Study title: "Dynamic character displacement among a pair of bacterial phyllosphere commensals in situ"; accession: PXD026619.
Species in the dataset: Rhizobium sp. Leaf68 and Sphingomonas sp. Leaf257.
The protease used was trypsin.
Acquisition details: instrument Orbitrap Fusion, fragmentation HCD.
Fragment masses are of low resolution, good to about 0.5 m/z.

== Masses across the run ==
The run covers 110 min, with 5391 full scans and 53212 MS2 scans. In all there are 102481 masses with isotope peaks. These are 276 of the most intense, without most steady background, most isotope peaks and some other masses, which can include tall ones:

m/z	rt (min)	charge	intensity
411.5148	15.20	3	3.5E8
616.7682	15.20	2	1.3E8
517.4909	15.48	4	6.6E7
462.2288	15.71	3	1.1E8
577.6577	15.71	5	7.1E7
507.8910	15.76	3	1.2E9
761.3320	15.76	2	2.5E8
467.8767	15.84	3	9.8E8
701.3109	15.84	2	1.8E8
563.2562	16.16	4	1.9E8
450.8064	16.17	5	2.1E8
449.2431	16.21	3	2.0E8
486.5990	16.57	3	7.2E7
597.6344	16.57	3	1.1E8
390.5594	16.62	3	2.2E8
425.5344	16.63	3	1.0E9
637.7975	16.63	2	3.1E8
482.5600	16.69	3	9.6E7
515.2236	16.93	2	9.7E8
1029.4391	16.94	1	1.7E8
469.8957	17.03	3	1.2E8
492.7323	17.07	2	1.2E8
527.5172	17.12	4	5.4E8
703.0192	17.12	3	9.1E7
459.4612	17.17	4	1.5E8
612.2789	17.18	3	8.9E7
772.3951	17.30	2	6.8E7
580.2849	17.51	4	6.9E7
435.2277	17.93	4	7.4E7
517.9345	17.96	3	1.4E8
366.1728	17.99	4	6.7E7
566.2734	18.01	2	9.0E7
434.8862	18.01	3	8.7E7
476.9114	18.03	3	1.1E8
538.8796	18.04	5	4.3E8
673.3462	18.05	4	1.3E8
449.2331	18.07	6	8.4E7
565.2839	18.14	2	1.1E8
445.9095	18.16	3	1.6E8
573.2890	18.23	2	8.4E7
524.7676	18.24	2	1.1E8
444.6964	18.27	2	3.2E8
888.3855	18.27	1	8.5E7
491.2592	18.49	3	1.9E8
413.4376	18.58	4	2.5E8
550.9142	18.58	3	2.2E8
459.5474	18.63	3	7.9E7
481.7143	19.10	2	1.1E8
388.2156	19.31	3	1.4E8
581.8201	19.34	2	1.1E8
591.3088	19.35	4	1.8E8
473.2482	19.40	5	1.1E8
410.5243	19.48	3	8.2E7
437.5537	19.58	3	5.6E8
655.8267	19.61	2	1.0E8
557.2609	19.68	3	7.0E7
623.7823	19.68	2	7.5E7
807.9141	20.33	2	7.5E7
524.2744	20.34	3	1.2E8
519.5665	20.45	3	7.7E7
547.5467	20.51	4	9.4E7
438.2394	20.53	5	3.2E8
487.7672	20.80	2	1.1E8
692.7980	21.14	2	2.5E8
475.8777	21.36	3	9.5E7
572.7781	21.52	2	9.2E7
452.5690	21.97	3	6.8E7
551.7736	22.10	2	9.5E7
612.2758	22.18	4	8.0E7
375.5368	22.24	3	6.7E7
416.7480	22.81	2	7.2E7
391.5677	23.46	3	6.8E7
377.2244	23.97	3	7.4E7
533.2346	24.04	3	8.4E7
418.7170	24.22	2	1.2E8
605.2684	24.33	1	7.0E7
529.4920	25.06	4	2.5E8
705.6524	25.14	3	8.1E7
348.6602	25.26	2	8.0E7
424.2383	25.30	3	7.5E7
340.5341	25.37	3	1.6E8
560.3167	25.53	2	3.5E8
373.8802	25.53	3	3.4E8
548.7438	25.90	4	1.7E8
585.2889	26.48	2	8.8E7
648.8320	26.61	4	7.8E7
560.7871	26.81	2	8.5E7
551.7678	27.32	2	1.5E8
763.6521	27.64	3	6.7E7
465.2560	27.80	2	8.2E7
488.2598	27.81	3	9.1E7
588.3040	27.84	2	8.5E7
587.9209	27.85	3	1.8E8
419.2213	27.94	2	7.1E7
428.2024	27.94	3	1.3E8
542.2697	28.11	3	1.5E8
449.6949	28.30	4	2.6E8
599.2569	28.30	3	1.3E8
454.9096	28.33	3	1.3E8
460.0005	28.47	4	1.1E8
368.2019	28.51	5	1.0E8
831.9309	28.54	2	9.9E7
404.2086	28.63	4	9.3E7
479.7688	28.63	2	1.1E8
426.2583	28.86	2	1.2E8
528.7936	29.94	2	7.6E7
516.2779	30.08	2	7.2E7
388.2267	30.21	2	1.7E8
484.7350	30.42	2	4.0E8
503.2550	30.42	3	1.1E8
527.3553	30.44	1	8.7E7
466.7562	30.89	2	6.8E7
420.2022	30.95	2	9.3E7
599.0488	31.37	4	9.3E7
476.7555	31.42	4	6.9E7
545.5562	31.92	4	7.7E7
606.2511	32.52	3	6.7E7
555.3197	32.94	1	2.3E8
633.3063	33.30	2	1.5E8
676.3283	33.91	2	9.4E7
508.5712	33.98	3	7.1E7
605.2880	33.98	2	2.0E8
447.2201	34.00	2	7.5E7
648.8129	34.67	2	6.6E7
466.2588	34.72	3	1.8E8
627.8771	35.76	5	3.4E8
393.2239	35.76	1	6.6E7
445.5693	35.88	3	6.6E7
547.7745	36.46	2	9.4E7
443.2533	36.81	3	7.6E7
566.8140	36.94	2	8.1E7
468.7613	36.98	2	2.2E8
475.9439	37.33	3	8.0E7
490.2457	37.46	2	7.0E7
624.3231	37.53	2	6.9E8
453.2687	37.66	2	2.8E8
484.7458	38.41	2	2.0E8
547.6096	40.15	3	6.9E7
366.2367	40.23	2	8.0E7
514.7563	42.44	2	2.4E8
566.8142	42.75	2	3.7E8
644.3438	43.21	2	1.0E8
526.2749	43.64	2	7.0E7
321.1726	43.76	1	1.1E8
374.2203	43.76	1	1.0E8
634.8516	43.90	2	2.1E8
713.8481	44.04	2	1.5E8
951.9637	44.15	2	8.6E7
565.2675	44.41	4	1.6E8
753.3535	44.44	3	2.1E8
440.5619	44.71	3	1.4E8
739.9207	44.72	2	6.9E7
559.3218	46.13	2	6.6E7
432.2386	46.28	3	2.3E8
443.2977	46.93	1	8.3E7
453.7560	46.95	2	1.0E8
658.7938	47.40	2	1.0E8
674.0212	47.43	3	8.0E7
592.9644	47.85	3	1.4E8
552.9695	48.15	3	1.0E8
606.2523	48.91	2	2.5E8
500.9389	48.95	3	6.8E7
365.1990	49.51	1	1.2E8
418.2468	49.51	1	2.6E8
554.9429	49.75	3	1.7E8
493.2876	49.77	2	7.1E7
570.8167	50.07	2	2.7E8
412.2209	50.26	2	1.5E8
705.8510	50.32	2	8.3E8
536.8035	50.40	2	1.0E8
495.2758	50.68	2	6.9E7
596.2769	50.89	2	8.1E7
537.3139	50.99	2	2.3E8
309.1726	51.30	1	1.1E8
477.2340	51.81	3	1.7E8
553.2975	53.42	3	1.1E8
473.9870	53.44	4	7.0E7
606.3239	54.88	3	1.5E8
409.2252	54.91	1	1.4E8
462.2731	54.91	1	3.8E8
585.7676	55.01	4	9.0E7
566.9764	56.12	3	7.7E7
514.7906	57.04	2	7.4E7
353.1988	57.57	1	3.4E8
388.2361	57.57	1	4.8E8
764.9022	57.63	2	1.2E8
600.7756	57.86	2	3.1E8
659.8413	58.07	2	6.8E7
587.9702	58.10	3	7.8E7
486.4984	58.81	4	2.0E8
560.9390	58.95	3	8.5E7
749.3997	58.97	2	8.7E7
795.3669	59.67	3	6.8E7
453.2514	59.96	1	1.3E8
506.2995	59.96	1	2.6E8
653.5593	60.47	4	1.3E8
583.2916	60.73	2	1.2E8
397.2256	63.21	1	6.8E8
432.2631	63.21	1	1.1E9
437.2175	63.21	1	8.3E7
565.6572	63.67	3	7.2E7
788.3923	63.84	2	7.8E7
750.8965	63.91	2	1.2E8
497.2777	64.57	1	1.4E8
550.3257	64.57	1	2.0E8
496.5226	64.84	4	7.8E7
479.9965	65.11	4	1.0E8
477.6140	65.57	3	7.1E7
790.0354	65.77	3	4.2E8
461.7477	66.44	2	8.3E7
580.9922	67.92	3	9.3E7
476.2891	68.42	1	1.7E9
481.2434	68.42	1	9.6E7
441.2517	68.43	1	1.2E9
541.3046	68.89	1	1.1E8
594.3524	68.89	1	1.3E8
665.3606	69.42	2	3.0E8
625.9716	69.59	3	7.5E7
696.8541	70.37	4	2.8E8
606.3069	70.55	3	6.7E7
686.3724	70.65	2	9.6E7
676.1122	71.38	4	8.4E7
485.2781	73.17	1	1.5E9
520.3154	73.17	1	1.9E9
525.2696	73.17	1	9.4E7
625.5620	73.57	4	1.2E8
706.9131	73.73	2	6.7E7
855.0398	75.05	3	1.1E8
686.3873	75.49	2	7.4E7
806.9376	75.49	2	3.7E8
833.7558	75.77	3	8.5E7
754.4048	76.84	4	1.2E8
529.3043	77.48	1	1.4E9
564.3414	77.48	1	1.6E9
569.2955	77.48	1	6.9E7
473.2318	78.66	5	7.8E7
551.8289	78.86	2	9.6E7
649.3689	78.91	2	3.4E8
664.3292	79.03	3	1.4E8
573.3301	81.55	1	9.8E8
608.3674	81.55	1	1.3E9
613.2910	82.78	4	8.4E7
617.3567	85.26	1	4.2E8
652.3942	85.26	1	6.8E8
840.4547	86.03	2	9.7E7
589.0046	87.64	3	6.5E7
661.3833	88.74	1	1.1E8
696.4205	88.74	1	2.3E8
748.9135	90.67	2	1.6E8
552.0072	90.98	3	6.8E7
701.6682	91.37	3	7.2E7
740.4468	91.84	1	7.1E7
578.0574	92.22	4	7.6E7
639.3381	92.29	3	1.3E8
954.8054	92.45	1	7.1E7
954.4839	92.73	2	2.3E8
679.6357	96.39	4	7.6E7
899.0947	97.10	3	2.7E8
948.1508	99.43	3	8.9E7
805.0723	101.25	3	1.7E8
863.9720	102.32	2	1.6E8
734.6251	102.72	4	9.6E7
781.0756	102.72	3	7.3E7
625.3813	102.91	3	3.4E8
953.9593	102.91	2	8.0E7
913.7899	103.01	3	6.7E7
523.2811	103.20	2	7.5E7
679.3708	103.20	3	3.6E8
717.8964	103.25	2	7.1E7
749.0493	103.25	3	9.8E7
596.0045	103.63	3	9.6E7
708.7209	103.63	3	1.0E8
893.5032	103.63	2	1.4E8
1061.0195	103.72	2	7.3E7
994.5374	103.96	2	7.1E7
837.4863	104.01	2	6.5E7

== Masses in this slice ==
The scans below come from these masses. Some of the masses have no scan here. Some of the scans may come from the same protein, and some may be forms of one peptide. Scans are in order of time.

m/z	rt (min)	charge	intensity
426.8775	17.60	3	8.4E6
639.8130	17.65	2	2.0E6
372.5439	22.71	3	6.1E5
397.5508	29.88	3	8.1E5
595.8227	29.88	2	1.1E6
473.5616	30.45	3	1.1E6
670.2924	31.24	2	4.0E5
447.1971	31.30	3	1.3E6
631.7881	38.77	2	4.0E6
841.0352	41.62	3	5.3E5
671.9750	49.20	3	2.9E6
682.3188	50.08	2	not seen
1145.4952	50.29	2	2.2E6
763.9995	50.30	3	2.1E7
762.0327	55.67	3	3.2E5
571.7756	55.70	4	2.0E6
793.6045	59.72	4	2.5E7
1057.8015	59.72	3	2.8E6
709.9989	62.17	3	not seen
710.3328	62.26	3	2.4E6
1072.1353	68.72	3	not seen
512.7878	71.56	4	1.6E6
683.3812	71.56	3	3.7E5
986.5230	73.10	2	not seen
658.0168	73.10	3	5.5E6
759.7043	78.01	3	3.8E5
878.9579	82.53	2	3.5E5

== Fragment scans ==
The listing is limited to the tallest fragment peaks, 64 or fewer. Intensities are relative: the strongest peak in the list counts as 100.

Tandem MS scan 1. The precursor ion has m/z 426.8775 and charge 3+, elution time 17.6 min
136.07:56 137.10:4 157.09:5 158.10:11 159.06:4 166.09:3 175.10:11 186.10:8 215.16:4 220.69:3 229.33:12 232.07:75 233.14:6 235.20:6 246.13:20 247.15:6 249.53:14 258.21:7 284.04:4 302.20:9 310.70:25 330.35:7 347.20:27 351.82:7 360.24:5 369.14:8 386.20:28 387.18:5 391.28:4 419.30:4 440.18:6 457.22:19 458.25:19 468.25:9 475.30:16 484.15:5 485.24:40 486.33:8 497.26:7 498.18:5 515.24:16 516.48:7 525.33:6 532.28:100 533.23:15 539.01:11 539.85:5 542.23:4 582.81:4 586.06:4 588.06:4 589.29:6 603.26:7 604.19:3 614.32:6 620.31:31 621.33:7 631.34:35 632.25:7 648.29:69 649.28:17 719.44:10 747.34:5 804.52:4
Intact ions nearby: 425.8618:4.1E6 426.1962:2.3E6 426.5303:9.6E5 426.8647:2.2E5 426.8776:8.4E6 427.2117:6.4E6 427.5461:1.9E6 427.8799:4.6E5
Annotated peaks: 175.10 [y1 +R], 232.07 [y2 +G], 347.20 [y3 +D], 475.30 [y4 +Q], 532.28 [y5 +G], 631.34 [y6 +V], 525.33 [y9++ +RVY], 582.81 [y10++ +D], 386.20 [b3 +NDR], 485.24 [b4 +V], 648.29 [b5 +Y], 747.34 [b6 +V], 804.52 [b7 +G], 157.09 [y1-H2O], 158.10 [y1-NH3], 215.16 [y2-NH3], 369.14 [b3-NH3], 468.25 [b4-NH3], 457.22 [y4-H2O or a4], 515.24 [y5-NH3 or b9-H2O++], 136.07 [immonium Y], 387.18 [b3 isotope], 486.33 [b4 isotope], 533.23 [y5 isotope], 632.25 [y6 isotope], 649.28 [b5 isotope]
Assignment: NDRVYVGQDGR 99%
Source protein: 17 kDa surface antigen (HLV41_03705, A0A7Y7QT08, Sphingomonas sanguinis)

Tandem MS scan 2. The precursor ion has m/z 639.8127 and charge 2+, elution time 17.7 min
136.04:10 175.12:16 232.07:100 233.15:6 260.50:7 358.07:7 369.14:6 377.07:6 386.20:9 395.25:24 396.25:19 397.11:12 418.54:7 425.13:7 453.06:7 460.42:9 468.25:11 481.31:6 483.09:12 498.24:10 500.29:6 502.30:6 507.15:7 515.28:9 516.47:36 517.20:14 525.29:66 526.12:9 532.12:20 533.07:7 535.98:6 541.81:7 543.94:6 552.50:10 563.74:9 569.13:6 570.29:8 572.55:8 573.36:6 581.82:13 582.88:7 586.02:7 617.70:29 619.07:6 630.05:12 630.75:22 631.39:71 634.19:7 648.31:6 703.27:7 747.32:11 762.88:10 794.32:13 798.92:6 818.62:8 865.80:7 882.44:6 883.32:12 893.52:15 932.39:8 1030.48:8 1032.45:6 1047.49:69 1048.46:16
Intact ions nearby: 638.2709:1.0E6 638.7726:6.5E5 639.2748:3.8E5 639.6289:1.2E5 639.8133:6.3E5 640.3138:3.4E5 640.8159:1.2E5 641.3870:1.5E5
Same neutral mass as scan 1, in a different charge state and at about the same time. The peaks in common include that scan's b3, b5, b6, y1, y2, y5 and y9++.
Annotated peaks: 175.12 [y1 +R], 232.07 [y2 +G], 532.12 [y5 +GQD], 794.32 [y7 +YV], 893.52 [y8 +V], 525.29 [y9++ +R], 386.20 [b3 +NDR], 648.31 [b5 +VY], 747.32 [b6 +V], 932.39 [b8 +GQ], 1047.49 [b9 +D], 1032.45 [y9-NH3], 516.47 [y9-H2O++], 369.14 [b3-NH3], 468.25 [b4-NH3], 1030.48 [b9-NH3], 358.07 [a3], 515.28 [y5-NH3 or b9-H2O++], 630.75 [p-H2O++], 136.04 [immonium Y], 533.07 [y5 isotope], 1048.46 [b9 isotope]
Assignment: NDRVYVGQDGR 99%
Source protein: 17 kDa surface antigen (HLV41_03705, A0A7Y7QT08, Sphingomonas sanguinis)

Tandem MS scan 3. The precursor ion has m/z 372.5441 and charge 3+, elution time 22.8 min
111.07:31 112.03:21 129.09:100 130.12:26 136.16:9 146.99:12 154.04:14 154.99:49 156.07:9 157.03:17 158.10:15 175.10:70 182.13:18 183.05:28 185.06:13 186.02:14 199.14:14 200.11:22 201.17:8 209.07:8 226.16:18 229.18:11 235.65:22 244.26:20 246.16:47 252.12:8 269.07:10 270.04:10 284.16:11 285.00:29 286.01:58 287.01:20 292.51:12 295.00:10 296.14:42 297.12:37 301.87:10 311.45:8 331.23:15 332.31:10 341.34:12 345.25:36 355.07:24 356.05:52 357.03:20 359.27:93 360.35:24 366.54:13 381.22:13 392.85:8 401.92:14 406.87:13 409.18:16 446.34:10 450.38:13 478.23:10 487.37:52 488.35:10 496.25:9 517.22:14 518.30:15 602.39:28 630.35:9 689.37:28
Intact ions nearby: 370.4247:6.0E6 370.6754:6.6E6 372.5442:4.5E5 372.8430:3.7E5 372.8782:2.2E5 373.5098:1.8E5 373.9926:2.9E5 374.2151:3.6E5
Annotated peaks: 175.10 [y1 +R], 246.16 [y2 +A], 359.27 [y3 +L], 487.37 [y4 +K], 602.39 [y5 +D], 301.87 [y5++], 689.37 [y6 +S], 345.25 [y6++], 401.92 [y7++ +L], 200.11 [b2 +QA], 229.18 [y2-NH3], 182.13 [b2-H2O], 183.05 [b2-NH3], 296.14 [b3-H2O], 409.18 [b4-H2O], 286.01 [a3], 360.35 [y3 isotope], 488.35 [y4 isotope]
Assignment: QANLSDKLAR 99%
Source protein: DUF3422 family protein (HLV41_18945, A0A7Y7QYJ4, Sphingomonas sanguinis)

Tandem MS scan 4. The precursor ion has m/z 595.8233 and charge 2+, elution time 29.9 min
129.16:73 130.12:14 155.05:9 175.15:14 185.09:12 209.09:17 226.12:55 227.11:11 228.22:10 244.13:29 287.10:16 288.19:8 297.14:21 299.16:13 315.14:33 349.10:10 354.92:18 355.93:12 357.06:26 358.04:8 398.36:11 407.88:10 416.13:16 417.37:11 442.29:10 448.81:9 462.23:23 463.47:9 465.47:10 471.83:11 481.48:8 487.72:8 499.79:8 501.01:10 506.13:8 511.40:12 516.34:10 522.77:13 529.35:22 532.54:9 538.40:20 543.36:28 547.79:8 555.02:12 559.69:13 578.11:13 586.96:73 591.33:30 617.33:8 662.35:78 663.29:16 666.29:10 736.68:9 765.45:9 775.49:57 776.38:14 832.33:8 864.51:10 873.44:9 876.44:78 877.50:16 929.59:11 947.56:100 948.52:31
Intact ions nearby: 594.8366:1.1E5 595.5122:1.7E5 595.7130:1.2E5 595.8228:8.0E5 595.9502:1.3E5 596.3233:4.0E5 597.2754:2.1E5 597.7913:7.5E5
Annotated peaks: 175.15 [y1 +R], 349.10 [y3 +SS], 462.23 [y4 +I], 591.33 [y5 +E], 662.35 [y6 +A], 775.49 [y7 +L], 876.44 [y8 +T], 947.56 [y9 +A], 538.40 [y10++ +K], 244.13 [b2 +DK], 315.14 [b3 +A], 416.13 [b4 +T], 529.35 [b5 +L], 929.59 [b9], 226.12 [b2-H2O], 297.14 [b3-H2O], 287.10 [a3], 586.96 [p-H2O++], 663.29 [y6 isotope], 776.38 [y7 isotope], 877.50 [y8 isotope], 948.52 [y9 isotope]
Assignment: DKATLAEISSR 99%
Source protein: DUF3422 family protein (HLV41_18945, A0A7Y7QYJ4, Sphingomonas sanguinis)

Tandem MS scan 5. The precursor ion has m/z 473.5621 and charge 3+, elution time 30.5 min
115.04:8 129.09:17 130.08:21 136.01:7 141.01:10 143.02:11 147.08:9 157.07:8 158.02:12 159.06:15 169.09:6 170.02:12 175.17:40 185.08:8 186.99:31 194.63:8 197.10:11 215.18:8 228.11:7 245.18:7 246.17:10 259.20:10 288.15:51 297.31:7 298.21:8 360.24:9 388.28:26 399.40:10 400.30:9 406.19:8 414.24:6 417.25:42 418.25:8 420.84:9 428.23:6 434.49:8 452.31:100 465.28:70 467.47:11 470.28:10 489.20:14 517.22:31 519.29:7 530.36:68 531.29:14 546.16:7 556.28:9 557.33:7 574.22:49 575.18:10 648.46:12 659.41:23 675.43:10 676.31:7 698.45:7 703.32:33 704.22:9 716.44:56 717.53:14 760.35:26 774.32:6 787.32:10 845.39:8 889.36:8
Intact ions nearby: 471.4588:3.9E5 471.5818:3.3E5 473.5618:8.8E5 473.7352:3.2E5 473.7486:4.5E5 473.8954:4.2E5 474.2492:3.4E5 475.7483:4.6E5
Annotated peaks: 175.17 [y1 +R], 288.15 [y2 +L], 417.25 [y3 +E], 530.36 [y4 +L], 659.41 [y5 +E], 716.44 [y6 +G], 845.39 [y7 +E], 228.11 [b2 +RA], 388.28 [b3 +C[+57.0215]], 194.63 [b3++], 517.22 [b4 +E], 259.20 [b4++], 574.22 [b5 +G], 703.32 [b6 +E], 760.35 [b7 +G], 889.36 [b8 +E], 157.07 [y1-H2O], 698.45 [y6-H2O], 414.24 [y7-H2O++], 556.28 [b5-H2O], 129.09 [a1], 360.24 [a3], 418.25 [y3 isotope], 531.29 [y4 isotope], 575.18 [b5 isotope], 704.22 [b6 isotope], 717.53 [y6 isotope]
Assignment: RAC[+57.0215]EGEGELELR 99%
Source protein: Nucleoside deaminase (HKX05_03325, A0A7Y7UQG9, Sphingomonas sanguinis)

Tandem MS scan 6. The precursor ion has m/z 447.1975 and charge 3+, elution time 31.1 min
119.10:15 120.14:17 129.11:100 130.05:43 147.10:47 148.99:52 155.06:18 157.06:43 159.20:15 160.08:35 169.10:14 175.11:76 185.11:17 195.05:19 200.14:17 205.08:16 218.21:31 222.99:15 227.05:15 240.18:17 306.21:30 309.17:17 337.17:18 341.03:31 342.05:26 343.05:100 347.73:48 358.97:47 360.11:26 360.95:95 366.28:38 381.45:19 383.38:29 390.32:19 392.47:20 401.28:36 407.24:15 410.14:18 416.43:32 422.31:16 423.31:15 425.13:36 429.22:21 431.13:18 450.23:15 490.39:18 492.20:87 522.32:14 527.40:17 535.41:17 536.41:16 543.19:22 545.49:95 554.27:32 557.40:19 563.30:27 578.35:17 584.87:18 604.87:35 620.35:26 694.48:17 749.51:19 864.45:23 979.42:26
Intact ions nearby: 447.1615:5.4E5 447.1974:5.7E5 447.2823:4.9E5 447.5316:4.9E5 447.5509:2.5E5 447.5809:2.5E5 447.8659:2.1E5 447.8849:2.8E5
Annotated peaks: 175.11 [y1 +R], 306.21 [y2 +M], 492.20 [y3 +W], 620.35 [y4 +K], 749.51 [y5 +E], 864.45 [y6 +D], 979.42 [y7 +D], 490.39 [y7++], 554.27 [y8++ +Q], 604.87 [y9++ +T], 360.95 [b6++], 425.13 [b7++ +K], 157.06 [y1-H2O], 205.08 [a2], 159.20 [immonium W]
Assignment: MTQDDEKWMR 99%
Source protein: Nucleoside deaminase (HKX05_03325, A0A7Y7UQG9, Sphingomonas sanguinis)

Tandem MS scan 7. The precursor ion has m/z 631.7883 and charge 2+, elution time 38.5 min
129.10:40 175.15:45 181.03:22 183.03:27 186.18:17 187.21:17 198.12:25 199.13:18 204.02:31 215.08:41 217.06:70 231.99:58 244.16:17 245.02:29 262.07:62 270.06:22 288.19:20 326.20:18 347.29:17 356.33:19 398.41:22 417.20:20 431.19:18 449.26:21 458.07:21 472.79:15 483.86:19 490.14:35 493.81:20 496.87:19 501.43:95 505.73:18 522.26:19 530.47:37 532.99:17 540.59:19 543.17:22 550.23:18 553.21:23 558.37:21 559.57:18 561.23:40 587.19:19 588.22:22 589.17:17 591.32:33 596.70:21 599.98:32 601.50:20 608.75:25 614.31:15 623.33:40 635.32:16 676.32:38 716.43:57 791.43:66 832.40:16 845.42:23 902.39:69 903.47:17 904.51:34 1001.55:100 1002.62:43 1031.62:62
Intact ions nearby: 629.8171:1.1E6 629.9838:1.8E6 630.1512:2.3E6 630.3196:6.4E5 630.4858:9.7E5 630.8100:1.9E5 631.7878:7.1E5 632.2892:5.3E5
Against scan 5, this peptide measures about 156.10 Da lighter. Shared peaks include that scan's y1, y2, y3, y4, y6 and y7. Moved by the same mass: that scan's b3 to 231.99 (b2 here).
Annotated peaks: 175.15 [y1 +R], 288.19 [y2 +L], 417.20 [y3 +E], 530.47 [y4 +L], 716.43 [y6 +GE], 845.42 [y7 +E], 902.39 [y8 +G], 1031.62 [y9 +E], 231.99 [b2 +AC[+57.0215]], 204.02 [a2], 903.47 [y8 isotope]
Assignment: AC[+57.0215]EGEGELELR 99%
Source protein: Nucleoside deaminase (HKX05_03325, A0A7Y7UQG9, Sphingomonas sanguinis)

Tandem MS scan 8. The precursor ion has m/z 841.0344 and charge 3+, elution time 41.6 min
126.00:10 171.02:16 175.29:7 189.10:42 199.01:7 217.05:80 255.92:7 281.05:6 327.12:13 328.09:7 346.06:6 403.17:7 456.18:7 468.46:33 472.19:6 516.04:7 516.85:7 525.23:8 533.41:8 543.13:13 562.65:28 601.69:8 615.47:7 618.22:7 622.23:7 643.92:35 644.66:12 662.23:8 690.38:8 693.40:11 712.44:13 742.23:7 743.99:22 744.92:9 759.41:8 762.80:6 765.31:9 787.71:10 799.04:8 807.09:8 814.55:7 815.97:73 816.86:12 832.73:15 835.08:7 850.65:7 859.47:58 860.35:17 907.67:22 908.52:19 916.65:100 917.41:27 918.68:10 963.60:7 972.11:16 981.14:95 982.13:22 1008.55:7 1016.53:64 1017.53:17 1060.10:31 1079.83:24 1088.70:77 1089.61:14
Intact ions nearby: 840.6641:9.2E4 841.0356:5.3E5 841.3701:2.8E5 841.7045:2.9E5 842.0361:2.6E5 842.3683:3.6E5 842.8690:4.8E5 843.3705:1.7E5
Annotated peaks: 175.29 [y1 +R], 468.46 [y7++], 643.92 [y10++ +YGM], 693.40 [y11++ +V], 743.99 [y12++ +T], 787.71 [y13++ +S], 815.97 [y14++ +G], 859.47 [y15++ +S], 916.65 [y16++ +N], 981.14 [y17++ +E], 1016.53 [y18++ +A], 1060.10 [y19++ +S], 1088.70 [y20++ +G], 217.05 [b2 +SE], 346.06 [b3 +E], 403.17 [b4 +G], 690.38 [b7 +SAE], 618.22 [b13++], 972.11 [y17-H2O++], 199.01 [b2-H2O], 472.19 [b5-H2O], 543.13 [b6-H2O], 189.10 [a2], 662.23 [a7], 835.08 [p-H2O+++]
Assignment: SEEGSAENSGSTVYGMPTYENRR 99%
Source protein: DUF3422 family protein (HLV41_18945, A0A7Y7QYJ4, Sphingomonas sanguinis)

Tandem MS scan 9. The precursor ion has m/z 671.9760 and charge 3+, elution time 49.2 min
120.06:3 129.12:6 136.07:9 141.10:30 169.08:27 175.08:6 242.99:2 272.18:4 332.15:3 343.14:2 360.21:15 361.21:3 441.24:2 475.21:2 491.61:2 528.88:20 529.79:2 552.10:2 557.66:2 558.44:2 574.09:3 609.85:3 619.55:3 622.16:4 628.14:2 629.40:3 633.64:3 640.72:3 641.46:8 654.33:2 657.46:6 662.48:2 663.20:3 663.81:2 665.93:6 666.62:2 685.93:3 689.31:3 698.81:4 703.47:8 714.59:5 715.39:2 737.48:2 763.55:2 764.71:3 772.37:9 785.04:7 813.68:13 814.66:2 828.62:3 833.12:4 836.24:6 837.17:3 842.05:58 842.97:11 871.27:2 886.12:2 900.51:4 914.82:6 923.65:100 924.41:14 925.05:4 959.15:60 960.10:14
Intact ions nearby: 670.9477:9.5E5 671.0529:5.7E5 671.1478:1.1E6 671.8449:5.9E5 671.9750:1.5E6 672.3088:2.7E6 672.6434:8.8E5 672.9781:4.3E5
Annotated peaks: 175.08 [y1 +R], 360.21 [y3 +NA], 475.21 [y4 +D], 737.48 [y6 +YV], 900.51 [y7 +Y], 528.88 [y8++ +R], 703.47 [y11++ +YAD], 785.04 [y12++ +Y], 813.68 [y13++ +G], 842.05 [y14++ +G], 923.65 [y15++ +Y], 959.15 [y16++ +A], 169.08 [b2 +PA], 332.15 [b3 +Y], 772.37 [b7], 343.14 [y3-NH3], 141.10 [a2], 136.07 [immonium Y]
Assignment: PAYGGYYADRYYVDNAR 99%
Source protein: 17 kDa surface antigen (HLV41_03705, A0A7Y7QT08, Sphingomonas sanguinis)

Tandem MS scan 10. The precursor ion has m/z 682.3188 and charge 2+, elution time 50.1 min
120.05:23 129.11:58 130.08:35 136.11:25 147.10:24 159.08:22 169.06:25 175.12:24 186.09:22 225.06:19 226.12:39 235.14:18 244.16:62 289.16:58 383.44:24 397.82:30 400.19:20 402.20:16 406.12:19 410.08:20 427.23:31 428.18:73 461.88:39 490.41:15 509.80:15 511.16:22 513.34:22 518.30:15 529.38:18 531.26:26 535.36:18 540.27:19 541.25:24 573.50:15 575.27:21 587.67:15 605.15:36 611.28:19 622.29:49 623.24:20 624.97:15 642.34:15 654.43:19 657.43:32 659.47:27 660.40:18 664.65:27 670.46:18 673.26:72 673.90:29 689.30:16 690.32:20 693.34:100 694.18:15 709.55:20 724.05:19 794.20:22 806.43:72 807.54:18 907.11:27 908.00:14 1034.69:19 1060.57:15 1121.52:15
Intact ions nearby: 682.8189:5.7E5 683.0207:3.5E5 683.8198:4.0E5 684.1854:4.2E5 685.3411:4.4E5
Annotated peaks: 175.12 [y1 +R], 289.16 [y2 +N], 535.36 [y4 +MD], 622.29 [y5 +S], 693.34 [y6 +A], 806.43 [y7 +L], 1121.52 [y10 +SDL], 225.06 [b2-H2O], 226.12 [b2-NH3], 427.23 [b4-H2O], 428.18 [b4-NH3], 540.27 [b5-H2O], 541.25 [b5-NH3], 654.43 [b6-NH3], 673.26 [p-H2O++], 623.24 [y5 isotope], 694.18 [y6 isotope], 807.54 [y7 isotope]
Assignment: QNSDLLASMDNR 99%
Source protein: DUF3422 family protein (HLV41_18945, A0A7Y7QYJ4, Sphingomonas sanguinis)

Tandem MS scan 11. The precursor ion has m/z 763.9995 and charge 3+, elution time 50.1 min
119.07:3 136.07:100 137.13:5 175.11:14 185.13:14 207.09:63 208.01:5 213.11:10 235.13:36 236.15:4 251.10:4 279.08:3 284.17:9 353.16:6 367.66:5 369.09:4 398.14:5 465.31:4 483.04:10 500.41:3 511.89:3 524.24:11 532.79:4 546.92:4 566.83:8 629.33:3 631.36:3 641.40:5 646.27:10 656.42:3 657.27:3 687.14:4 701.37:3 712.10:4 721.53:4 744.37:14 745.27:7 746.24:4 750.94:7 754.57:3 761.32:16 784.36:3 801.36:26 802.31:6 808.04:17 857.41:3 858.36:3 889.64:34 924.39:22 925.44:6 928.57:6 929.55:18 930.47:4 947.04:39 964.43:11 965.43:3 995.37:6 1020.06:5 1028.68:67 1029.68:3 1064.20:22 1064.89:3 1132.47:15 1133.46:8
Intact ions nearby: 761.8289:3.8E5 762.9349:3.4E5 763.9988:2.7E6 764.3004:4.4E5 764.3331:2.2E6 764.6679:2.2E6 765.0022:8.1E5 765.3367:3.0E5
Annotated peaks: 175.11 [y1 +R], 524.24 [y4 +YAD], 744.37 [y6 +GY], 801.36 [y7 +G], 964.43 [y8 +Y], 483.04 [y8++], 1132.47 [y10 +PA], 566.83 [y10++], 750.94 [y13++ +RPD], 808.04 [y14++ +N], 889.64 [y15++ +Y], 947.04 [y16++ +D], 1028.68 [y17++ +Y], 1064.20 [y18++ +A], 235.13 [b2 +YA], 398.14 [b3 +Y], 784.36 [y7-NH3], 207.09 [a2], 136.07 [immonium Y], 1133.46 [y10 isotope]
Assignment: YAYDYNRPDPAYGGYYADR 99%
Source protein: 17 kDa surface antigen (HLV41_03705, A0A7Y7QT08, Sphingomonas sanguinis)

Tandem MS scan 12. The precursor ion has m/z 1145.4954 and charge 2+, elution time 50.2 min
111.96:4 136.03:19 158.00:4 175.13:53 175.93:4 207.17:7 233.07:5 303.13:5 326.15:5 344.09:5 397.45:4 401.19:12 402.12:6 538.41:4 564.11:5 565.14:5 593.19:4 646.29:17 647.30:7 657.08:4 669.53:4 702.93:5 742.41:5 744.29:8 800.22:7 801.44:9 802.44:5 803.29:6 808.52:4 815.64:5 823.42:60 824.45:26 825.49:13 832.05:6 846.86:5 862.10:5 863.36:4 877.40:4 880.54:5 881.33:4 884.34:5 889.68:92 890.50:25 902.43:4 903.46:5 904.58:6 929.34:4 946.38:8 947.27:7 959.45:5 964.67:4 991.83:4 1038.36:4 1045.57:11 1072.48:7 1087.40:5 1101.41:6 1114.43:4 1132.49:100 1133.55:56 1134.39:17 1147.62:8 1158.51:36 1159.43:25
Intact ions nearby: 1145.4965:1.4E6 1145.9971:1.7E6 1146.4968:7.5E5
The same neutral mass as scan 11, in a different charge state and at about the same time. Recurring here: scan 11's y1, y6, y7, y10 and y15++.
Annotated peaks: 175.13 [y1 +R], 744.29 [y6], 801.44 [y7 +G], 1132.49 [y10 +PAY], 889.68 [y15++], 1158.51 [b9], 158.00 [y1-NH3], 344.09 [y3-NH3], 1114.43 [y10-H2O], 929.34 [b7-NH3], 207.17 [a2], 802.44 [y7 isotope], 1133.55 [y10 isotope], 1159.43 [b9 isotope]
Assignment: YAYDYNRPDPAYGGYYADR 99%
Source protein: 17 kDa surface antigen (HLV41_03705, A0A7Y7QT08, Sphingomonas sanguinis)

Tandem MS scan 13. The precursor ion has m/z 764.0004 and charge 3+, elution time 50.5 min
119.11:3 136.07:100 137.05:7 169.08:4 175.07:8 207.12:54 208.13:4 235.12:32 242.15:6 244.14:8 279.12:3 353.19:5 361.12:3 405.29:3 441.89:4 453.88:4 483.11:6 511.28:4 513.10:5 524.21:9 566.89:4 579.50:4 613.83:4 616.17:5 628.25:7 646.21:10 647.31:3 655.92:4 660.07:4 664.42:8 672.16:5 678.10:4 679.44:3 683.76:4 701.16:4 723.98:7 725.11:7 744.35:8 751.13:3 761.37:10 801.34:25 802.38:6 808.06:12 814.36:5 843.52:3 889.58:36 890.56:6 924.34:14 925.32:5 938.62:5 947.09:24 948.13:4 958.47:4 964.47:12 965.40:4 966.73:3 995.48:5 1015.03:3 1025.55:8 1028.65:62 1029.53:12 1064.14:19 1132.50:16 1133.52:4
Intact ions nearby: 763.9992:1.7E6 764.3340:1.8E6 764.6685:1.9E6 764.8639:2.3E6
Same precursor as scan 11 and at about the same time. Recurring here: scan 11's y8, y10, y10++, y14++, y15++, y16++, y17++ and y18++.
Annotated peaks: 175.07 [y1 +R], 361.12 [y3 +AD], 524.21 [y4 +Y], 744.35 [y6 +GY], 801.34 [y7 +G], 964.47 [y8 +Y], 1132.50 [y10 +PA], 566.89 [y10++], 808.06 [y14++], 889.58 [y15++ +Y], 947.09 [y16++ +D], 1028.65 [y17++ +Y], 1064.14 [y18++ +A], 235.12 [b2 +YA], 513.10 [b4 +YD], 628.25 [b10++], 207.12 [a2], 136.07 [immonium Y], 1133.52 [y10 isotope]
Assignment: YAYDYNRPDPAYGGYYADR 99%
Source protein: 17 kDa surface antigen (HLV41_03705, A0A7Y7QT08, Sphingomonas sanguinis)

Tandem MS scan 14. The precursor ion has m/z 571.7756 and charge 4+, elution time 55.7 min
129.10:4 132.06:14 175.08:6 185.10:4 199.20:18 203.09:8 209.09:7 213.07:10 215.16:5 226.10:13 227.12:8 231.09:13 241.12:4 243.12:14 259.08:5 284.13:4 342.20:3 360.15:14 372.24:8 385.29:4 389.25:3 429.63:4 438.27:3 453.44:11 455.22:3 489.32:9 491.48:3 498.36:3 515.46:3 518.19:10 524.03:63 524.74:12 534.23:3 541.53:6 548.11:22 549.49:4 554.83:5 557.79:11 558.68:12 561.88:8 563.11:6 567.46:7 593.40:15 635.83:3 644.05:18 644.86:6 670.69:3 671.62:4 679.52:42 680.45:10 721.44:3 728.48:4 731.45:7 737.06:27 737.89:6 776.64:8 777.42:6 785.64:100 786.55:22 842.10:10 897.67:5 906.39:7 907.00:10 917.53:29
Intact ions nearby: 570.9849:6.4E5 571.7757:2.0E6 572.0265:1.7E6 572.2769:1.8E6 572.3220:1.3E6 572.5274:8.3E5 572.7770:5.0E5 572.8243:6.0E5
Annotated peaks: 175.08 [y1 +R], 515.46 [y4 +AIR], 489.32 [y8++], 557.79 [y9++ +H], 593.40 [y10++ +A], 644.05 [y11++ +T], 679.52 [y12++ +A], 453.44 [y12+++], 737.06 [y13++ +D], 785.64 [y14++ +P], 524.03 [y14+++], 842.10 [y15++ +L], 243.12 [b2 +NQ], 498.36 [y4-NH3], 226.10 [b2-NH3], 455.22 [b4-H2O], 215.16 [a2]
Assignment: NQTEELPDATAHAEMMAIRR 99%
Source protein: Nucleoside deaminase (HKX05_03325, A0A7Y7UQG9, Sphingomonas sanguinis)

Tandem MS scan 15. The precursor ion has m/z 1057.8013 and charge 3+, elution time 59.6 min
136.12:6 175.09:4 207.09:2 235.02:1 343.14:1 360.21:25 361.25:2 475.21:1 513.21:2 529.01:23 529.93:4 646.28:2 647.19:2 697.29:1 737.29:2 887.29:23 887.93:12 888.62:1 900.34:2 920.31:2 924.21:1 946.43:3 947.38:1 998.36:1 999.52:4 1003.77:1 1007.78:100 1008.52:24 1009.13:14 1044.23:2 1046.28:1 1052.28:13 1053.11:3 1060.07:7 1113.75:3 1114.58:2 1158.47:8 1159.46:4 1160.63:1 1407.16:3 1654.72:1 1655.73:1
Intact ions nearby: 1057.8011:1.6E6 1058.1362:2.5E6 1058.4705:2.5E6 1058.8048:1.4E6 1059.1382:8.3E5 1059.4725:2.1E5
Relative to scan 13, this peptide measures about 881.40 Da heavier. The peaks in common include scan 13's b4 and y1. Shifted by that mass, divided by the ion's charge: that scan's y10++ to 1007.78 (y17++ here).
Annotated peaks: 175.09 [y1 +R], 360.21 [y3 +NA], 475.21 [y4 +D], 900.34 [y7 +YYV], 529.01 [y8++ +R], 1007.78 [y17++], 1113.75 [y19++ +PD], 887.29 [y22+++ +YNR], 513.21 [b4], 946.43 [b7 +YNR], 1158.47 [b9 +PD], 361.25 [y3 isotope], 947.38 [b7 isotope], 1159.46 [b9 isotope]
Assignment: YAYDYNRPDPAYGGYYADRYYVDNAR 90%
Source protein: 17 kDa surface antigen (HLV41_03705, A0A7Y7QT08, Sphingomonas sanguinis)

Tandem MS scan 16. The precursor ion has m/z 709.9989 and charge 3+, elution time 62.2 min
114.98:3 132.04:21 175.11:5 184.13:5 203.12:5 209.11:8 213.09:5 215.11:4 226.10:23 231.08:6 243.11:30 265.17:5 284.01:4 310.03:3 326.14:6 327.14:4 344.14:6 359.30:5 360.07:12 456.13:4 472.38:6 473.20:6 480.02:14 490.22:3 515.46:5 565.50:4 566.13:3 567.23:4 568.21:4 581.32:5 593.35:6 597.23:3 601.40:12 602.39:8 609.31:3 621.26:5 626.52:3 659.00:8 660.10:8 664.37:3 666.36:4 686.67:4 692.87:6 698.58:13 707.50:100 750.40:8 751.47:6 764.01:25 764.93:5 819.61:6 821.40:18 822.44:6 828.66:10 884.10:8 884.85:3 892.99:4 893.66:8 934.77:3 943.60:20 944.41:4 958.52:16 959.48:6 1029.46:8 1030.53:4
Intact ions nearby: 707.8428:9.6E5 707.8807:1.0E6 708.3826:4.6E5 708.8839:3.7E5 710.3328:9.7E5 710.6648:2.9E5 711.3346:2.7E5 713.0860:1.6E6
Compared with scan 14, the neutral mass is about 156.10 Da lighter. Recurring here: that scan's b2 and y1. Moved by the same mass, divided by the ion's charge: scan 14's y4 to 359.30 (y3 here), y9++ to 480.02 (y8++ here), y10++ to 515.46 (y9++ here), y12++ to 601.40 (y11++ here), y13++ to 659.00 (y12++ here).
Annotated peaks: 175.11 [y1 +R], 359.30 [y3 +AI], 490.22 [y4 +M], 621.26 [y5 +M], 750.40 [y6 +E], 821.40 [y7 +A], 958.52 [y8 +H], 480.02 [y8++], 1029.46 [y9 +A], 515.46 [y9++], 601.40 [y11++ +AT], 659.00 [y12++ +D], 707.50 [y13++ +P], 764.01 [y14++ +L], 828.66 [y15++ +E], 892.99 [y16++ +E], 943.60 [y17++ +T], 243.11 [b2 +NQ], 344.14 [b3 +T], 473.20 [b4 +E], 698.58 [y13-H2O++], 884.10 [y16-H2O++], 226.10 [b2-NH3], 326.14 [b3-H2O], 456.13 [b4-NH3], 215.11 [a2], 822.44 [y7 isotope], 959.48 [y8 isotope], 1030.53 [y9 isotope]
Assignment: NQTEELPDATAHAEMMAIR 99%
Source protein: Nucleoside deaminase (HKX05_03325, A0A7Y7UQG9, Sphingomonas sanguinis)

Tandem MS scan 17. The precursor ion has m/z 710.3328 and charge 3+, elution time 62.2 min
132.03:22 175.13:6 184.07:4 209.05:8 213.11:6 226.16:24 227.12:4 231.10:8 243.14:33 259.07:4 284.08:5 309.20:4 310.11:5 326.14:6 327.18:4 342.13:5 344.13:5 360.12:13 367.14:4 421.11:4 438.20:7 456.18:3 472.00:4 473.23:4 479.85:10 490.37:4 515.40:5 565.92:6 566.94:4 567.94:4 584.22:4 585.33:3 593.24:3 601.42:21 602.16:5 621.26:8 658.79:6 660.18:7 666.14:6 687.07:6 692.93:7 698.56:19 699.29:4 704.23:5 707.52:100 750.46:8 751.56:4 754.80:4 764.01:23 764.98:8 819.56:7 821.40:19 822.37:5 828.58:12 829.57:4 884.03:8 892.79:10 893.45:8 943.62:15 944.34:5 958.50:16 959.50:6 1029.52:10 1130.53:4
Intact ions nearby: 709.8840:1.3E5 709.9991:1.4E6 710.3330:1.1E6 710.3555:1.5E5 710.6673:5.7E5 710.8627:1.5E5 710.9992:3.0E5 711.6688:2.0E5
Annotated peaks: 175.13 [y1 +R], 490.37 [y4 +MAI], 621.26 [y5 +M], 750.46 [y6 +E], 821.40 [y7 +A], 958.50 [y8 +H], 479.85 [y8++], 1029.52 [y9 +A], 515.40 [y9++], 1130.53 [y10 +T], 565.92 [y10++], 601.42 [y11++ +A], 658.79 [y12++ +D], 707.52 [y13++ +P], 764.01 [y14++ +L], 828.58 [y15++ +E], 892.79 [y16++ +E], 943.62 [y17++ +T], 243.14 [b2 +NQ], 344.13 [b3 +T], 473.23 [b4 +E], 698.56 [y13-H2O++], 884.03 [y16-H2O++], 226.16 [b2-NH3], 326.14 [b3-H2O], 456.18 [b4-NH3], 584.22 [b5-H2O], 751.56 [y6 isotope], 822.37 [y7 isotope], 959.50 [y8 isotope]
Assignment: NQTEELPDATAHAEMMAIR isolated at M+1 99%
Source protein: Nucleoside deaminase (HKX05_03325, A0A7Y7UQG9, Sphingomonas sanguinis)

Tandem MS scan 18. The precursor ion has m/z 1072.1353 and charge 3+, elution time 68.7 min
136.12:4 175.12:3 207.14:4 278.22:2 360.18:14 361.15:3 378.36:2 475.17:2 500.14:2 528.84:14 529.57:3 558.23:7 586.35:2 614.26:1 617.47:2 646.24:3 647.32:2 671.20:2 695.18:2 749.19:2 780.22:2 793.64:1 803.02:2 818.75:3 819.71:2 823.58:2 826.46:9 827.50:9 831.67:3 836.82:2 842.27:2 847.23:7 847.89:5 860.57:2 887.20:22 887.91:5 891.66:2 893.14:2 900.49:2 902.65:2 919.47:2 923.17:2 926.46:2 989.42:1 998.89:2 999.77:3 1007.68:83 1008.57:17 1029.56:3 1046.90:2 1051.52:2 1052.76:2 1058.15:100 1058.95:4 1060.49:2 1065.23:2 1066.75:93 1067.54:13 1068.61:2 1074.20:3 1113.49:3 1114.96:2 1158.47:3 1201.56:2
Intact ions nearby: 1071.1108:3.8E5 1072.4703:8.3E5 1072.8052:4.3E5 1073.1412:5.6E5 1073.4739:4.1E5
Compared with scan 15, the neutral mass is about 43.00 Da heavier. Recurring here: that scan's y1, y3, y7, y8++, y17++, y19++ and y22+++.
Annotated peaks: 175.12 [y1 +R], 360.18 [y3 +NA], 900.49 [y7], 528.84 [y8++ +R], 1007.68 [y17++], 1113.49 [y19++ +PD], 887.20 [y22+++ +YNR], 207.14 [b1 +[+43.0058]-Y], 136.12 [immonium Y], 361.15 [y3 isotope]
Assignment: [+43.0058]-YAYDYNRPDPAYGGYYADRYYVDNAR 85%
Source protein: 17 kDa surface antigen (HLV41_03705, A0A7Y7QT08, Sphingomonas sanguinis)

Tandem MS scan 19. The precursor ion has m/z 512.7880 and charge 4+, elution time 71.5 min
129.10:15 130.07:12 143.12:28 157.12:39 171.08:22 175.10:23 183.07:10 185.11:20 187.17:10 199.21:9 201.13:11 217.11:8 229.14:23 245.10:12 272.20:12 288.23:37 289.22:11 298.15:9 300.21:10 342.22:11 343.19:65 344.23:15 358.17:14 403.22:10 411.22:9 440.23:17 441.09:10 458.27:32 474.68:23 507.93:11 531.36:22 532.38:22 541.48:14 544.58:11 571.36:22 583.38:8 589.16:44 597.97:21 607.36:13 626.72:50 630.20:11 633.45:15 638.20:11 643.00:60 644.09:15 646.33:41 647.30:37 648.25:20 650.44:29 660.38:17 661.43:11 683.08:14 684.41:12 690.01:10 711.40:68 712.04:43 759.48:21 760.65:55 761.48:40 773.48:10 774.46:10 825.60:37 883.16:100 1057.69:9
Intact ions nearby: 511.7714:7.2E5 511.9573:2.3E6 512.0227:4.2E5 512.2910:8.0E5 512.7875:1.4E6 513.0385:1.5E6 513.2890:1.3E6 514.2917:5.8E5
Annotated peaks: 175.10 [y1 +R], 272.20 [y2 +P], 343.19 [y3 +A], 458.27 [y4 +D], 571.36 [y5 +I], 684.41 [y6 +L], 1057.69 [y9 +PYL], 607.36 [y10++ +R], 643.00 [y11++ +A], 711.40 [y12++ +H], 760.65 [y13++ +V], 825.60 [y14++ +E], 883.16 [y15++ +D], 589.16 [y15+++], 171.08 [b2 +VA], 683.08 [b12++], 157.12 [y1-H2O], 440.23 [y4-H2O], 143.12 [a2], 626.72 [b11++ or y16+++]
Assignment: VAIDEVHARPYLLIDAPR 99%
Source protein: DUF3422 family protein (HLV41_18945, A0A7Y7QYJ4, Sphingomonas sanguinis)

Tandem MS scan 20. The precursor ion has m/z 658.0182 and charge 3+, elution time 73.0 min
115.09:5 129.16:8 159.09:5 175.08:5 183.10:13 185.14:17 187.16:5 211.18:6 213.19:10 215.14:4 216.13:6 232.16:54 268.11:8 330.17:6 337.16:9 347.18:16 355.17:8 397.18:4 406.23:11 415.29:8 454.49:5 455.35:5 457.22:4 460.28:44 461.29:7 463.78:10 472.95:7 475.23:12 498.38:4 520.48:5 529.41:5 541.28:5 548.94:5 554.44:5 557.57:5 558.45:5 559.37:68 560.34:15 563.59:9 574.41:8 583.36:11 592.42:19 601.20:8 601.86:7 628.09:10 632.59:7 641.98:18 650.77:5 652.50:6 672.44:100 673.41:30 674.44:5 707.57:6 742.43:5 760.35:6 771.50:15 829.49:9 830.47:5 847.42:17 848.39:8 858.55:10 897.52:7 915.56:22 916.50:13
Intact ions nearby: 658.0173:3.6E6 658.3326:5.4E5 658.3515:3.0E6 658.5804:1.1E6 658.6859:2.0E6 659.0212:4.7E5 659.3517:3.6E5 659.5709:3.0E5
Annotated peaks: 175.08 [y1 +R], 232.16 [y2 +G], 347.18 [y3 +D], 460.28 [y4 +L], 559.37 [y5 +V], 672.44 [y6 +I], 771.50 [y7 +V], 858.55 [y8 +S], 915.56 [y9 +G], 563.59 [y11++ +PL], 216.13 [b2 +SK], 475.23 [b5 +GSD], 760.35 [b8 +PST], 847.42 [b9 +S], 472.95 [b10++ +P], 529.41 [b11++ +L], 601.20 [b13++ +GS], 650.77 [b14++ +V], 707.57 [b15++ +I], 215.14 [y2-NH3], 541.28 [y5-H2O], 897.52 [y9-H2O], 457.22 [b5-H2O], 742.43 [b8-H2O], 829.49 [b9-H2O], 463.78 [b10-H2O++], 592.42 [b13-H2O++], 641.98 [b14-H2O++], 461.29 [y4 isotope], 560.34 [y5 isotope], 673.41 [y6 isotope], 848.39 [b9 isotope], 916.50 [y9 isotope]
Assignment: SKGSDPSTSPLGSVIVLDGR 99%
Source protein: Nucleoside deaminase (HKX05_03325, A0A7Y7UQG9, Sphingomonas sanguinis)

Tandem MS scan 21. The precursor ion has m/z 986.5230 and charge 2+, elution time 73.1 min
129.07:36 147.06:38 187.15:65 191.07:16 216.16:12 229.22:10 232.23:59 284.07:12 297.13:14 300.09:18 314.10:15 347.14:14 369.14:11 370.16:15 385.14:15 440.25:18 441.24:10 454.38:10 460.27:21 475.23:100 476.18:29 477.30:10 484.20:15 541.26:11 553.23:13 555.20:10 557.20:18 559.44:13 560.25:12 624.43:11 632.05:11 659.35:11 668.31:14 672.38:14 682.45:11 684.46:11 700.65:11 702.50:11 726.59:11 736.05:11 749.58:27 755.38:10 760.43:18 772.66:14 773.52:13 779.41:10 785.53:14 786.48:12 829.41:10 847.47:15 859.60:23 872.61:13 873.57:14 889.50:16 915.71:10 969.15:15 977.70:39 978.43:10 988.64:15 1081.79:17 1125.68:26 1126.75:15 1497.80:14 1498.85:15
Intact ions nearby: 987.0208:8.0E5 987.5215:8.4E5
The same neutral mass as scan 20, at another charge and at about the same time. Recurring here: scan 20's b8, b9, y2, y3, y4, y5, y6 and y9.
Annotated peaks: 232.23 [y2 +GR], 347.14 [y3 +D], 460.27 [y4 +L], 559.44 [y5 +V], 672.38 [y6 +I], 915.71 [y9 +GSV], 1125.68 [y11 +PL], 1497.80 [y15], 749.58 [y15++], 216.16 [b2 +SK], 475.23 [b5 +GSD], 659.35 [b7 +PS], 760.43 [b8 +T], 847.47 [b9 +S], 555.20 [b6-NH3], 829.41 [b9-H2O], 977.70 [p-H2O++], 476.18 [b5 isotope], 1126.75 [y11 isotope], 1498.85 [y15 isotope]
Assignment: SKGSDPSTSPLGSVIVLDGR 98%
Source protein: Nucleoside deaminase (HKX05_03325, A0A7Y7UQG9, Sphingomonas sanguinis)

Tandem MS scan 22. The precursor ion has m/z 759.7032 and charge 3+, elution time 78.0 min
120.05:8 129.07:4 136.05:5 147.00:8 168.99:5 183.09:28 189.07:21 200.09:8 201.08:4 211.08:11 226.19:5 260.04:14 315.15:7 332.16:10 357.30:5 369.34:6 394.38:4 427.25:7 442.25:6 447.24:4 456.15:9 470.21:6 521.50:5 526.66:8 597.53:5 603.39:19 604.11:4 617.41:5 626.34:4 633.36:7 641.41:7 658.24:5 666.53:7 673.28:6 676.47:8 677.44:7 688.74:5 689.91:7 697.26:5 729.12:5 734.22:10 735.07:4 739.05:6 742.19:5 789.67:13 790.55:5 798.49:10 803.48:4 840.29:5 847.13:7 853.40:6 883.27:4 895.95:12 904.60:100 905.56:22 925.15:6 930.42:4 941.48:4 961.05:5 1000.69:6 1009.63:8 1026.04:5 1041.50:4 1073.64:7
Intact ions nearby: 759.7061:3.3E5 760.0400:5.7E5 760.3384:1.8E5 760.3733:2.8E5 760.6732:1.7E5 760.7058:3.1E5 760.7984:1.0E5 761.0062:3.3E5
Annotated peaks: 147.00 [y1 +K], 332.16 [y3 +QG], 447.24 [y4 +D], 633.36 [y5 +W], 734.22 [y6 +T], 1041.50 [y9 +HGL], 626.34 [y11++ +PL], 798.49 [y14++ +QDT], 603.39 [y16+++ +PD], 961.05 [y17++ +L], 1009.63 [y18++ +P], 1073.64 [y20++ +GA], 189.07 [b2 +MG], 260.04 [b3 +A], 357.30 [b4 +P], 470.21 [b5 +L], 129.07 [y1-H2O], 315.15 [y3-NH3], 789.67 [y14-H2O++ or y14-NH3++], 904.60 [y16++ or y8], 735.07 [y6 isotope]
Assignment: MGAPLPDQDTPLHGLTWDQGK 99%
Source protein: DUF3422 family protein (HLV41_18945, A0A7Y7QYJ4, Sphingomonas sanguinis)

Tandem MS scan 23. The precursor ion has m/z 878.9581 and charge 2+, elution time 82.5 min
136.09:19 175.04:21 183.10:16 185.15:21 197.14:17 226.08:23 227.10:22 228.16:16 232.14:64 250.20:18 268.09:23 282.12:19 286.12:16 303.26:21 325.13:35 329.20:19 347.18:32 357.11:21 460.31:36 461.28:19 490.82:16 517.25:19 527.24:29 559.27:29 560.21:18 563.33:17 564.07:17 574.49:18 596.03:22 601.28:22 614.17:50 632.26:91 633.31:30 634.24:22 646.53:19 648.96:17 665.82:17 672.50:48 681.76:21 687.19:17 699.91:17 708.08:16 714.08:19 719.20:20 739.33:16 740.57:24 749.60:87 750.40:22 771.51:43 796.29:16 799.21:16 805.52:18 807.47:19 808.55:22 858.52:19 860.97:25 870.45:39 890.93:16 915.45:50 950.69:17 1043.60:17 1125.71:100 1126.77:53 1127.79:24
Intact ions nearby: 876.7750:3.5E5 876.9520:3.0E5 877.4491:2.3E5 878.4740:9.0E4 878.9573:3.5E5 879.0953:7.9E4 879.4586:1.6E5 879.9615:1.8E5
Against scan 21, this peptide measures about 215.13 Da lighter. Shared peaks include scan 21's y3, y4, y5, y6, y9, y11 and y15++. Shifted by that mass: scan 21's b9 to 632.26 (b7 here).
Annotated peaks: 175.04 [y1 +R], 347.18 [y3 +DG], 460.31 [y4 +L], 559.27 [y5 +V], 672.50 [y6 +I], 771.51 [y7 +V], 858.52 [y8 +S], 915.45 [y9 +G], 1125.71 [y11 +PL], 563.33 [y11++], 749.60 [y15++], 357.11 [b4], 632.26 [b7 +STS], 527.24 [b6-H2O], 614.17 [b7-H2O], 517.25 [a6], 232.14 [y2 or a3], 329.20 [a4 or y3-H2O], 870.45 [p-H2O++], 633.31 [b7 isotope], 1126.77 [y11 isotope]
Assignment: GSDPSTSPLGSVIVLDGR 99%
Source protein: Nucleoside deaminase (HKX05_03325, A0A7Y7UQG9, Sphingomonas sanguinis)

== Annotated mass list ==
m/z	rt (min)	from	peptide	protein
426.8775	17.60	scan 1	NDRVYVGQDGR	17 kDa surface antigen (A0A7Y7QT08)
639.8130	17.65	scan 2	NDRVYVGQDGR	17 kDa surface antigen (A0A7Y7QT08)
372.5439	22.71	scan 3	QANLSDKLAR	DUF3422 family protein (A0A7Y7QYJ4)
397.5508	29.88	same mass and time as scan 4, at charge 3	DKATLAEISSR	DUF3422 family protein (A0A7Y7QYJ4)
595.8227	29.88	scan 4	DKATLAEISSR	DUF3422 family protein (A0A7Y7QYJ4)
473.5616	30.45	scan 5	RAC[+57.0215]EGEGELELR	Nucleoside deaminase (A0A7Y7UQG9)
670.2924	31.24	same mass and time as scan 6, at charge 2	MTQDDEKWMR	Nucleoside deaminase (A0A7Y7UQG9)
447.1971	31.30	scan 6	MTQDDEKWMR	Nucleoside deaminase (A0A7Y7UQG9)
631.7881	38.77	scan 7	AC[+57.0215]EGEGELELR	Nucleoside deaminase (A0A7Y7UQG9)
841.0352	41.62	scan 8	SEEGSAENSGSTVYGMPTYENRR	DUF3422 family protein (A0A7Y7QYJ4)
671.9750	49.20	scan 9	PAYGGYYADRYYVDNAR	17 kDa surface antigen (A0A7Y7QT08)
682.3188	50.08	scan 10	QNSDLLASMDNR	DUF3422 family protein (A0A7Y7QYJ4)
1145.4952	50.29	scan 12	YAYDYNRPDPAYGGYYADR	17 kDa surface antigen (A0A7Y7QT08)
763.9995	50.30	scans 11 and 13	YAYDYNRPDPAYGGYYADR	17 kDa surface antigen (A0A7Y7QT08)
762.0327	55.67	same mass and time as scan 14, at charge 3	NQTEELPDATAHAEMMAIRR	Nucleoside deaminase (A0A7Y7UQG9)
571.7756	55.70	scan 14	NQTEELPDATAHAEMMAIRR	Nucleoside deaminase (A0A7Y7UQG9)
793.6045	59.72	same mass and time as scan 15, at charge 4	YAYDYNRPDPAYGGYYADRYYVDNAR	17 kDa surface antigen (A0A7Y7QT08)
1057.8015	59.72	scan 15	YAYDYNRPDPAYGGYYADRYYVDNAR	17 kDa surface antigen (A0A7Y7QT08)
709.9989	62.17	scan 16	NQTEELPDATAHAEMMAIR	Nucleoside deaminase (A0A7Y7UQG9)
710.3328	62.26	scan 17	NQTEELPDATAHAEMMAIR isolated at M+1	Nucleoside deaminase (A0A7Y7UQG9)
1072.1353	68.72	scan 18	[+43.0058]-YAYDYNRPDPAYGGYYADRYYVDNAR	17 kDa surface antigen (A0A7Y7QT08)
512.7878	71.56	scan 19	VAIDEVHARPYLLIDAPR	DUF3422 family protein (A0A7Y7QYJ4)
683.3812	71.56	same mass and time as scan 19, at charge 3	VAIDEVHARPYLLIDAPR	DUF3422 family protein (A0A7Y7QYJ4)
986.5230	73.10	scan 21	SKGSDPSTSPLGSVIVLDGR	Nucleoside deaminase (A0A7Y7UQG9)
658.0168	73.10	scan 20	SKGSDPSTSPLGSVIVLDGR	Nucleoside deaminase (A0A7Y7UQG9)
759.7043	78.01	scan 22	MGAPLPDQDTPLHGLTWDQGK	DUF3422 family protein (A0A7Y7QYJ4)
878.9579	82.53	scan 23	GSDPSTSPLGSVIVLDGR	Nucleoside deaminase (A0A7Y7UQG9)

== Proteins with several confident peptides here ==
- Scans 1, 2, 9, 11, 12, 13, 15 and 18: 4 peptides of 17 kDa surface antigen (HLV41_03705, A0A7Y7QT08, Sphingomonas sanguinis). These scans cover residues 34-59 and 68-78 of its 136 residues.
- Scans 3, 4, 8, 10, 19 and 22: 6 peptides of DUF3422 family protein (HLV41_18945, A0A7Y7QYJ4, Sphingomonas sanguinis). These scans cover residues 2-42, 58-89, 323-332 and 348-359 of its 440 residues.
- Scans 5, 6, 7, 14, 16, 17, 20, 21 and 23: 7 peptides of Nucleoside deaminase (HKX05_03325, A0A7Y7UQG9, Sphingomonas sanguinis). These scans cover residues 1-10, 18-37 and 44-74 of its 163 residues.